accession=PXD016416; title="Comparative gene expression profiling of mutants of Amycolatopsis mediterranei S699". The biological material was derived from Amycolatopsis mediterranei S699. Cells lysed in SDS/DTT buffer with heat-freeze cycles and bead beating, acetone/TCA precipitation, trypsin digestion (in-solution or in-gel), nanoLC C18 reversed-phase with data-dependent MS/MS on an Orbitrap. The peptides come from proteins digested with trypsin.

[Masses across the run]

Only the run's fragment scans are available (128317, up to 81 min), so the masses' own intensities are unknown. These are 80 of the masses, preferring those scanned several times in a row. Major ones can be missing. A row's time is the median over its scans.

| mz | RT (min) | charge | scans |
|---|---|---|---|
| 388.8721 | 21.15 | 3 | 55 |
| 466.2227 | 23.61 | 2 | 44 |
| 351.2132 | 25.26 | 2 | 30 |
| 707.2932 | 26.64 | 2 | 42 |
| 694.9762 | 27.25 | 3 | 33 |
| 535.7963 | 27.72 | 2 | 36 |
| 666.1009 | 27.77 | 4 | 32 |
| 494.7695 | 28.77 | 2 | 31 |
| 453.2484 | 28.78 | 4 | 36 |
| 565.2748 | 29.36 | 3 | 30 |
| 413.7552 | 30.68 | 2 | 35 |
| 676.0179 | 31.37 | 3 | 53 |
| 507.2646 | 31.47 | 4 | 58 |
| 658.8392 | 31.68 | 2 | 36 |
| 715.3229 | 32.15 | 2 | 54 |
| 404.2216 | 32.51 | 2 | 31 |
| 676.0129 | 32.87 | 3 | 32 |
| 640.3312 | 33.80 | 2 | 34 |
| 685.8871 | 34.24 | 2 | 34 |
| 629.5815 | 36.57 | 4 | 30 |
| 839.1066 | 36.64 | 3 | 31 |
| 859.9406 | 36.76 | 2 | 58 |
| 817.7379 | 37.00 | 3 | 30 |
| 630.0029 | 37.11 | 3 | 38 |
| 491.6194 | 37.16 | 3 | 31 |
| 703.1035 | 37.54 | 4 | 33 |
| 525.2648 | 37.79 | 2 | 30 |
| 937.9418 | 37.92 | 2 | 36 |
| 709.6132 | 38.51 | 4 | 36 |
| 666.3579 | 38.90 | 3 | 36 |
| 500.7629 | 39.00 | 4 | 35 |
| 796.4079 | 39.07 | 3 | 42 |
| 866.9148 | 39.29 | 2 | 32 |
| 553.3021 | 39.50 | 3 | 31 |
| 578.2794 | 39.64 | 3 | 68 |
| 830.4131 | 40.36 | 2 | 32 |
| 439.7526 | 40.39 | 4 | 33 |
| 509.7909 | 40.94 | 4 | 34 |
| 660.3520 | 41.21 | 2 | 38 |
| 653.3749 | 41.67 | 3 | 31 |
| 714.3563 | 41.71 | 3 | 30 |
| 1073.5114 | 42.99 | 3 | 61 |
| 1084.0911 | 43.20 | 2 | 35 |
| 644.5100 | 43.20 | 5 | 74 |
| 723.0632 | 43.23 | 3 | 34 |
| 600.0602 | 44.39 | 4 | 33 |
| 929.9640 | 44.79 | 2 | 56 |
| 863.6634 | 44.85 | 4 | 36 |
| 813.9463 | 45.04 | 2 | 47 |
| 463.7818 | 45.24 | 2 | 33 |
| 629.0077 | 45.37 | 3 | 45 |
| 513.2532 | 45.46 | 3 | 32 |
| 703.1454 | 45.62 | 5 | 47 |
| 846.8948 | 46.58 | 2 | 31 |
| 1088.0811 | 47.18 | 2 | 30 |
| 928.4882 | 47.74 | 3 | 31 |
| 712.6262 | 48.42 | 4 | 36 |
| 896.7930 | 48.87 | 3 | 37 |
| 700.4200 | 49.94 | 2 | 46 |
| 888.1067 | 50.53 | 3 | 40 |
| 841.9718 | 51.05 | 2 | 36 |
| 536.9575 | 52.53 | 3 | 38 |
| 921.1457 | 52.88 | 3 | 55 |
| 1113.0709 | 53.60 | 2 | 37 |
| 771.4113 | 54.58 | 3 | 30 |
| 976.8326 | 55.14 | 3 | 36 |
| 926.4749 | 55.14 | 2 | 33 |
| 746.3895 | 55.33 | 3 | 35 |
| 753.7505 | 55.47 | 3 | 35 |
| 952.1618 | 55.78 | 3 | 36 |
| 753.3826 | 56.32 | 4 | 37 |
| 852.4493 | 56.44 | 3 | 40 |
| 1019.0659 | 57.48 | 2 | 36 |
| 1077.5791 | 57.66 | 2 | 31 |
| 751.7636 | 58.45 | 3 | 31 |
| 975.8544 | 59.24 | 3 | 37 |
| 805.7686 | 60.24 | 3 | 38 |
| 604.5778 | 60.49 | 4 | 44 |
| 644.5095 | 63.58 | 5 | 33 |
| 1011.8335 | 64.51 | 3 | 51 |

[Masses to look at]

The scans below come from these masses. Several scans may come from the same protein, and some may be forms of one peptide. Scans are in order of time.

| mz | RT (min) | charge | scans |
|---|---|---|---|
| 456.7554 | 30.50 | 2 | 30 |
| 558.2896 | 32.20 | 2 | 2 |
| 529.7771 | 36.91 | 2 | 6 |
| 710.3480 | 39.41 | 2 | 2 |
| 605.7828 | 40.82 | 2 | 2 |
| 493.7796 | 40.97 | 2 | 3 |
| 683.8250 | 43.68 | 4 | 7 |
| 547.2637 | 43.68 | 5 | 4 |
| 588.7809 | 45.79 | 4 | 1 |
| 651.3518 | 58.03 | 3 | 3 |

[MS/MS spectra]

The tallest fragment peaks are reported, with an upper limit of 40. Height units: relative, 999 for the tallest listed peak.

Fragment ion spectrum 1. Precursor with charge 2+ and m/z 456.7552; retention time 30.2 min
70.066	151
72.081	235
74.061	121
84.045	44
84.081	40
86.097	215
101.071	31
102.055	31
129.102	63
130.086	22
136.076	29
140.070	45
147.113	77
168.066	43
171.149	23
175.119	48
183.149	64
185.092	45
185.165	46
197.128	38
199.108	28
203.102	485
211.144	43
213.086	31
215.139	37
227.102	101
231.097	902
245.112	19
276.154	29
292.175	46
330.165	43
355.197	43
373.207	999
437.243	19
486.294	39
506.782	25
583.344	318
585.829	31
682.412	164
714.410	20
Match: TEVPIPEK (99%)
Source protein: Trigger factor (tig, A0A9R0UC52)
Explained peaks: y1 (147.113), y2 (276.154), y3 (373.207), y4 (486.294), y5 (583.344), y5++ (292.175), y6 (682.412), b2 (231.097), b3 (330.165), y1-H2O (129.102), y1-NH3 (130.086), y3-H2O (355.197), b2-H2O (213.086), a1 (74.061), a2 (203.102), internal PI-CO (183.149), internal VP (197.128), internal PE-CO (199.108), internal PI (211.144), internal PE (227.102), Imm-P (70.066), Imm-V (72.081), Imm-E-H2O (84.045), Imm-K-NH3 (84.081), Imm-L/I (86.097), Imm-E (102.055)

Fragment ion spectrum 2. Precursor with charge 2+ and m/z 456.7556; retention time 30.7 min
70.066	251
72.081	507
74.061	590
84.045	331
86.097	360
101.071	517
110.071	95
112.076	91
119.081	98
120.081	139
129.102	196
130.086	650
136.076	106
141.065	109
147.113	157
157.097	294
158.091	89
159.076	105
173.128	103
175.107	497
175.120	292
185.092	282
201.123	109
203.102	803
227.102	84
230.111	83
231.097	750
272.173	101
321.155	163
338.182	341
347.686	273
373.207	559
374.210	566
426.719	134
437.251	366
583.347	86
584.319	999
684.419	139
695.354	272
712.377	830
Same precursor as scan 1 and at about the same time. Recurring here: that scan's b2, y1, y3 and y5.
Match: TEVPIPEK (98%)
Source protein: Trigger factor (tig, A0A9R0UC52)
Explained peaks: y1 (147.113), y3 (373.207), y5 (583.347), b2 (231.097), y1-H2O (129.102), y1-NH3 (130.086), a1 (74.061), a2 (203.102), Imm-P (70.066), Imm-V (72.081), Imm-E-H2O (84.045), Imm-L/I (86.097)

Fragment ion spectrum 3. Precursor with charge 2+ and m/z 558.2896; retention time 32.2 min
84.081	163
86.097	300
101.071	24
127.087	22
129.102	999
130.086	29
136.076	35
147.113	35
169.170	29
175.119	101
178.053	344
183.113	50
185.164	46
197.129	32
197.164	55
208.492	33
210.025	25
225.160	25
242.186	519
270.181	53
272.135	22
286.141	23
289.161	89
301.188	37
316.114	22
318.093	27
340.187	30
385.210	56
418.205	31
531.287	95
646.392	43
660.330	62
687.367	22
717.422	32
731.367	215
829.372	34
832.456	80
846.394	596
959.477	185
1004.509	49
Match: (+57.02)-VLDAEIENR (85%) or something else (15%)
Source protein: Trigger factor (tig, A0A9R0UC52)
Explained peaks: y1 (175.119), y2 (289.161), y3 (418.205), y4 (531.287), y5 (660.330), y6 (731.367), y7 (846.394), y8 (959.477), b2 (270.181), b3 (385.210), y2-NH3 (272.135), y7-NH3 (829.372), a1 (129.102), a2 (242.186), internal DAE (316.114), Imm-L/I (86.097)

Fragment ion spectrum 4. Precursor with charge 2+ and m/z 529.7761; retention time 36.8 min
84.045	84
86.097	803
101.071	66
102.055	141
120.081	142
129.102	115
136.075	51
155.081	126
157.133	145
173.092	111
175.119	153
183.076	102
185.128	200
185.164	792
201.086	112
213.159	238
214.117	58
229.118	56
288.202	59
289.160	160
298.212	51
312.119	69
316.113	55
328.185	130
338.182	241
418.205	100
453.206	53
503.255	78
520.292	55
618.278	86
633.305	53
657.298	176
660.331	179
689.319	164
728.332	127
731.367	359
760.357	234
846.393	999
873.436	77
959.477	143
Relative to scan 3, this peptide measures about 57.03 Da lighter. Shared peaks include that scan's y1, y2, y3, y5, y6, y7 and y8. Moved by the same mass: that scan's b2 to 213.159, b3 to 328.185.
Match: VLDAEIENR (99%)
Source protein: Trigger factor (tig, A0A9R0UC52)
Explained peaks: y1 (175.119), y2 (289.160), y3 (418.205), y5 (660.331), y6 (731.367), y7 (846.393), y8 (959.477), b2 (213.159), b3 (328.185), a2 (185.164), internal AE-CO (173.092), internal AE-H2O (183.076), internal AE (201.086), internal LD (229.118), internal DAE (316.113), Imm-E-H2O (84.045), Imm-L/I (86.097), Imm-E (102.055)
Another precursor seems to contribute: LAIAADEAAGR, charge 2, m/z 529.28; its peaks: b2 (185.128), b3 (298.212), y5 (503.255), y7 (689.319), y8 (760.357), y9 (873.436)

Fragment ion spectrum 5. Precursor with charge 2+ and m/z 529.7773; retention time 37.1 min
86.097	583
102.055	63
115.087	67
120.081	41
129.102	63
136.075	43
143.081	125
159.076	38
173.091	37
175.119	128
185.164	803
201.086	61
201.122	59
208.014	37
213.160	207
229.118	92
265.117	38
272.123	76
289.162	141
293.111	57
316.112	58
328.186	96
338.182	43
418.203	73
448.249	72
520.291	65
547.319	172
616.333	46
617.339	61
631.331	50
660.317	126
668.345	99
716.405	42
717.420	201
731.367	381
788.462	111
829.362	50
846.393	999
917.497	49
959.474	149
The same precursor as scan 4 and at about the same time. Shared peaks include scan 4's b2, b3, y1, y2, y3, y6, y7 and y8.
Match: VLDAEIENR (99%)
Source protein: Trigger factor (tig, A0A9R0UC52)
Explained peaks: y1 (175.119), y2 (289.162), y3 (418.203), y6 (731.367), y7 (846.393), y8 (959.474), b2 (213.160), b3 (328.186), y7-NH3 (829.362), a2 (185.164), internal AE-CO (173.091), internal AE (201.086), internal LD-CO (201.122), internal LD (229.118), internal DAE (316.112), Imm-L/I (86.097), Imm-E (102.055)
Another precursor seems to contribute: AAEAGIVSSVR, charge 2, m/z 530.29; its peaks: b2 (143.081), b3 (272.123), y4 (448.249), y5 (547.319), y7 (717.420), y8 (788.462), y9 (917.497)

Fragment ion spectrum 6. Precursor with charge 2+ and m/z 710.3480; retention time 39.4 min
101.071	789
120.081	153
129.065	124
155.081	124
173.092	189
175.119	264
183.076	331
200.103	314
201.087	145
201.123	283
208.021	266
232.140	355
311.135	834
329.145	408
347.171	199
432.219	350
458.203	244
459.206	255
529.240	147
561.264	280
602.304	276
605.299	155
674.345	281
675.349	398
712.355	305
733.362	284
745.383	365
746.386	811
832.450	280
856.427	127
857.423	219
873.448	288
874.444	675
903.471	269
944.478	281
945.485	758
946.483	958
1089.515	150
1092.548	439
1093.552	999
Match: EAQFAQALEAEGR (99%)
Source protein: Trigger factor (tig, A0A9R0UC52)
Explained peaks: y1 (175.119), y2 (232.140), y4 (432.219), y5 (561.264), y6 (674.345), y7 (745.383), y8 (873.448), y9 (944.478), b2 (201.087), b3 (329.145), b2-H2O (183.076), b3-H2O (311.135), b4-H2O (458.203), b5-H2O (529.240), a2 (173.092), internal AQF (347.171), Imm-Q (101.071), Imm-F (120.081)

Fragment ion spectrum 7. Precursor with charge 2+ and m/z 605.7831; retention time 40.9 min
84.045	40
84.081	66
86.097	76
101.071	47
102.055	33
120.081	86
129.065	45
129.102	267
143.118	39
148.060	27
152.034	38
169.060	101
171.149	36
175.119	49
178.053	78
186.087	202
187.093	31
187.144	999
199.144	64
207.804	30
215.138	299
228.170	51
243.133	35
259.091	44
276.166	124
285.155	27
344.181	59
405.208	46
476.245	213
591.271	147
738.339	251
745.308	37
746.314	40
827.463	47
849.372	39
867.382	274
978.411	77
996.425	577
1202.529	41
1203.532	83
Match: TLEEFDAETR (99%)
Source protein: Trigger factor (tig, A0A9R0UC52)
Explained peaks: y1 (175.119), y2 (276.166), y3 (405.208), y4 (476.245), y5 (591.271), y6 (738.339), y7 (867.382), y8 (996.425), b2 (215.138), b3 (344.181), y7-H2O (849.372), y8-H2O (978.411), a2 (187.144), internal LE (243.133), internal EE (259.091), Imm-E-H2O (84.045), Imm-L/I (86.097), Imm-E (102.055), Imm-F (120.081)

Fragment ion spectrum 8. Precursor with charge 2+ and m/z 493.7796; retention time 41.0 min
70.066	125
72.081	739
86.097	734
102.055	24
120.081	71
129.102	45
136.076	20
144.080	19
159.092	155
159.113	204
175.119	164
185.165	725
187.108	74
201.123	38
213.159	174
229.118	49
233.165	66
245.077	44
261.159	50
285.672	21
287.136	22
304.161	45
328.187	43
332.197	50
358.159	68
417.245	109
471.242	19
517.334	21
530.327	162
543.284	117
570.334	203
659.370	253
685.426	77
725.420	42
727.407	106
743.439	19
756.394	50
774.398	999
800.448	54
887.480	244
Match: VLDELLER (99%)
Source protein: Trigger factor (tig, A0A9R0UC52)
Explained peaks: y1 (175.119), y2 (304.161), y3 (417.245), y4 (530.327), y5 (659.370), y6 (774.398), y7 (887.480), b2 (213.159), b3 (328.187), y2-NH3 (287.136), y6-H2O (756.394), a2 (185.165), internal LD-CO (201.123), internal LD (229.118), internal DE (245.077), internal LDE (358.159), internal LDEL (471.242), Imm-V (72.081), Imm-L/I (86.097), Imm-E (102.055)

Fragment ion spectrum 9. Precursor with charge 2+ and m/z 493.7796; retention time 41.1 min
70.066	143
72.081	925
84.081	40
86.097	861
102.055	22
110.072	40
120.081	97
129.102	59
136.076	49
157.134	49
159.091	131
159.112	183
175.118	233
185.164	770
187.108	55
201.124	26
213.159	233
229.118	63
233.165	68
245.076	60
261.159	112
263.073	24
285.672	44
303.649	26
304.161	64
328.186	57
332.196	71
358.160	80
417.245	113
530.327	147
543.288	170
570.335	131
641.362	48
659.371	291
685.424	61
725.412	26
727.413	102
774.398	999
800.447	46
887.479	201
The same precursor as scan 8 and at about the same time. The peaks in common include that scan's b3, y1, y2, y3, y4, y5, y6 and y7.
Match: VLDELLER (99%)
Source protein: Trigger factor (tig, A0A9R0UC52)
Explained peaks: y1 (175.118), y2 (304.161), y3 (417.245), y4 (530.327), y5 (659.371), y6 (774.398), y7 (887.479), b2 (213.159), b3 (328.186), y5-H2O (641.362), a2 (185.164), internal LD-CO (201.124), internal LD (229.118), internal DE (245.076), internal LDE (358.160), Imm-V (72.081), Imm-L/I (86.097), Imm-E (102.055)

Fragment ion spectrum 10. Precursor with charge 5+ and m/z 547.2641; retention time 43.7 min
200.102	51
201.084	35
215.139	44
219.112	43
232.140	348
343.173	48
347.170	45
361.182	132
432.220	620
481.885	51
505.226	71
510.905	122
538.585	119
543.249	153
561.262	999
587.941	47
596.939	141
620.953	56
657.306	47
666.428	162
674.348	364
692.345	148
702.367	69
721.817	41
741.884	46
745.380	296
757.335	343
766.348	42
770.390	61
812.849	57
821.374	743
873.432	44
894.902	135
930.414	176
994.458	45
Compared with scan 6, the neutral mass is about 1312.60 Da heavier. Recurring here: that scan's y2, y4, y5, y6, y7 and y8.
Match: KHDAIHPFDHDEAQFAQALEAEGR (99%)
Source protein: Trigger factor (tig, A0A9R0UC52)
Explained peaks: y2 (232.140), y3 (361.182), y4 (432.220), y5 (561.262), y6 (674.348), y7 (745.380), y8 (873.432), b6 (702.367), b11++ (657.306), b12++ (721.817), b13++ (757.335), b13+++ (505.226), b14++ (821.374), b15++ (894.902), b15+++ (596.939), b16++ (930.414), b17++ (994.458), y3-H2O (343.173), y5-H2O (543.249), b14-NH3++ (812.849), internal AQ (200.102), internal FA (219.112), internal AQF (347.170)

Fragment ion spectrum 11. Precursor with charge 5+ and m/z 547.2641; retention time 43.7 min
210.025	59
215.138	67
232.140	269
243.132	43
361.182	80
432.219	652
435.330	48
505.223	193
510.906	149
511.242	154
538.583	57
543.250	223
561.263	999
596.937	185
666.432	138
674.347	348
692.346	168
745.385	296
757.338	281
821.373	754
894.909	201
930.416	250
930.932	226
The same precursor as scan 10 and at about the same time. Recurring here: that scan's b15+++, b16++, y2, y3, y4, y5, y6 and y7.
Match: KHDAIHPFDHDEAQFAQALEAEGR (90%)
Source protein: Trigger factor (tig, A0A9R0UC52)
Explained peaks: y2 (232.140), y3 (361.182), y4 (432.219), y5 (561.263), y6 (674.347), y7 (745.385), b13++ (757.338), b13+++ (505.223), b14++ (821.373), b15++ (894.909), b15+++ (596.937), b16++ (930.416), y5-H2O (543.250), internal LE-CO (215.138), internal LE (243.132)

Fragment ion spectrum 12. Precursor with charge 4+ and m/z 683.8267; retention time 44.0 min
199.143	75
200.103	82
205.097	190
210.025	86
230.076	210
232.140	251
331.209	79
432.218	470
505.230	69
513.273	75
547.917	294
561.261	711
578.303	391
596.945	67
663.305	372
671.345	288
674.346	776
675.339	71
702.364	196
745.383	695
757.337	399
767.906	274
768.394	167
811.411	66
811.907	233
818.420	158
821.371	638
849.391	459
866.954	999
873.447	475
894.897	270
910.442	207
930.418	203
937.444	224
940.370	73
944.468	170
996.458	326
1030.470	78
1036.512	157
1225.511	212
Same neutral mass as scan 10, in a different charge state and at about the same time. Shared peaks include that scan's b15+++, b16++, y2, y4, y5, y6, y7 and y8.
Match: KHDAIHPFDHDEAQFAQALEAEGR (90%)
Source protein: Trigger factor (tig, A0A9R0UC52)
Explained peaks: y2 (232.140), y4 (432.218), y5 (561.261), y6 (674.346), y7 (745.383), y8 (873.447), y9 (944.468), b6 (702.364), b13++ (757.337), b13+++ (505.230), b14++ (821.371), b14+++ (547.917), b15++ (894.897), b15+++ (596.945), b16++ (930.418), b17+++ (663.305), internal AQ (200.103)
Another precursor seems to contribute: GFIPTGGTVLAVHEPAGDGVR, charge 3, m/z 684.03; its peaks: b2 (205.097), y3 (331.209), y7 (671.345), y9 (937.444), y10 (1036.512)

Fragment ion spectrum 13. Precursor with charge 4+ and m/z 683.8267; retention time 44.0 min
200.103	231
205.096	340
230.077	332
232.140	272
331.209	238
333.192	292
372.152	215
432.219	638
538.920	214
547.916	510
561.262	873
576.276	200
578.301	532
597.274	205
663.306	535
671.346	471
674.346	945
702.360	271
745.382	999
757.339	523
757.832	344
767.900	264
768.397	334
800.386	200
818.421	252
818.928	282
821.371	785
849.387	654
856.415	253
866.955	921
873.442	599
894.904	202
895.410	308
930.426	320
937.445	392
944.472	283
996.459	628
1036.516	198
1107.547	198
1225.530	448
Same precursor as scan 12 and at about the same time. Shared peaks include scan 12's b17+++, y2, y4, y5, y6, y7, y8 and y9.
Match: KHDAIHPFDHDEAQFAQALEAEGR (90%)
Source protein: Trigger factor (tig, A0A9R0UC52)
Explained peaks: y2 (232.140), y4 (432.219), y5 (561.262), y6 (674.346), y7 (745.382), y8 (873.442), y9 (944.472), b6 (702.360), b13++ (757.339), b14++ (821.371), b14+++ (547.916), b15++ (894.904), b16++ (930.426), b17+++ (663.306), y8-NH3 (856.415), internal AQ (200.103), b15++ M+1 (895.410)
Another precursor seems to contribute: GFIPTGGTVLAVHEPAGDGVR, charge 3, m/z 684.03; its peaks: b2 (205.096), y3 (331.209), y7 (671.346), y8 (800.386), y9 (937.445), y10 (1036.516), y11 (1107.547)

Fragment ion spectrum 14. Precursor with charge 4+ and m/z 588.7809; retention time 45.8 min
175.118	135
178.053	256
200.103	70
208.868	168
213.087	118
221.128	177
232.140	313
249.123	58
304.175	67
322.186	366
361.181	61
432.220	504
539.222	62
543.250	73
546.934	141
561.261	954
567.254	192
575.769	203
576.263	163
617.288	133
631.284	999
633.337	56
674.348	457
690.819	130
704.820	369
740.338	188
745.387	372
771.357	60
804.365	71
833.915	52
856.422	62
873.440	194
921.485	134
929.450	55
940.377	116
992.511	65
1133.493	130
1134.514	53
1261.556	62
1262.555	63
Against scan 12, this peptide measures about 380.18 Da lighter. The peaks in common include scan 12's y2, y4, y5, y6, y7 and y8. Moved by the same mass, divided by the ion's charge: that scan's b6 to 322.186 (b3 here), b13++ to 567.254 (b10++ here), b14++ to 631.284 (b11++ here), b15++ to 704.820 (b12++ here), b16++ to 740.338 (b13++ here).
Match: AIHPFDHDEAQFAQALEAEGR (99%)
Source protein: Trigger factor (tig, A0A9R0UC52)
Explained peaks: y1 (175.118), y2 (232.140), y3 (361.181), y4 (432.220), y5 (561.261), y6 (674.348), y7 (745.387), y8 (873.440), b3 (322.186), b10 (1133.493), b10++ (567.254), b11 (1261.556), b11++ (631.284), b12++ (704.820), b13++ (740.338), b14++ (804.365), y5-H2O (543.250), y8-NH3 (856.422), b3-H2O (304.175), internal AQ (200.103), b11 M+1 (1262.555)

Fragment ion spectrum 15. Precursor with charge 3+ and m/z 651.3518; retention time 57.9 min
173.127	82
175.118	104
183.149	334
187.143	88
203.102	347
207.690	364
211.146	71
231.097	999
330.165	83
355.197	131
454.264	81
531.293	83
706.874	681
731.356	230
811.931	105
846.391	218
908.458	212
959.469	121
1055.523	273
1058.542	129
Relative to scan 3, this peptide measures about 836.47 Da heavier. Shared peaks include scan 3's y1, y4, y6, y7 and y8.
Match: TEVPIPEKVLDAEIENR (99%)
Source protein: Trigger factor (tig, A0A9R0UC52)
Explained peaks: y1 (175.118), y4 (531.293), y6 (731.356), y7 (846.391), y8 (959.469), y9 (1058.542), y12++ (706.874), y14++ (811.931), b2 (231.097), b3 (330.165), a2 (203.102), internal PEK (355.197), internal PEKV (454.264)

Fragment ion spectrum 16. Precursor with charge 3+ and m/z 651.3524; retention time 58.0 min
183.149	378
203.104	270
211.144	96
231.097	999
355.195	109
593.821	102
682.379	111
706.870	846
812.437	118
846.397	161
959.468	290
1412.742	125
The same precursor as scan 15 and at about the same time. Shared peaks include scan 15's b2, y7, y8 and y12++.
Match: TEVPIPEKVLDAEIENR (90%)
Source protein: Trigger factor (tig, A0A9R0UC52)
Explained peaks: y7 (846.397), y8 (959.468), y10++ (593.821), y12 (1412.742), y12++ (706.870), b2 (231.097), a2 (203.104), internal PI-CO (183.149), internal PI (211.144), internal PEK (355.195), internal PEKVLD (682.379)

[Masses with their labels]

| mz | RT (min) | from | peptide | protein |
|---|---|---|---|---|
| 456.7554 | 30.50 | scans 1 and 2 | TEVPIPEK | tig |
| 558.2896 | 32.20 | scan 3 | (+57.02)-VLDAEIENR | tig |
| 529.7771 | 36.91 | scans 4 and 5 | VLDAEIENR | tig |
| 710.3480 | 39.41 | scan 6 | EAQFAQALEAEGR | tig |
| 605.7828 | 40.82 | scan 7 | TLEEFDAETR | tig |
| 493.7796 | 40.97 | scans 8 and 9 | VLDELLER | tig |
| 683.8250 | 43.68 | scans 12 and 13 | KHDAIHPFDHDEAQFAQALEAEGR | tig |
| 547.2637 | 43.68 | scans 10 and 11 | KHDAIHPFDHDEAQFAQALEAEGR | tig |
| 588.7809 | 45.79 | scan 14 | AIHPFDHDEAQFAQALEAEGR | tig |
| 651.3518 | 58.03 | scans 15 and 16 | TEVPIPEKVLDAEIENR | tig |

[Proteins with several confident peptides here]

- Scans 1, 2, 3, 4, 5, 6, 7, 8, 9, 10, 11, 12, 13, 14, 15 and 16: 8 peptides of Trigger factor (tig, A0A9R0UC52). These scans cover residues 286-344 of its 463 residues.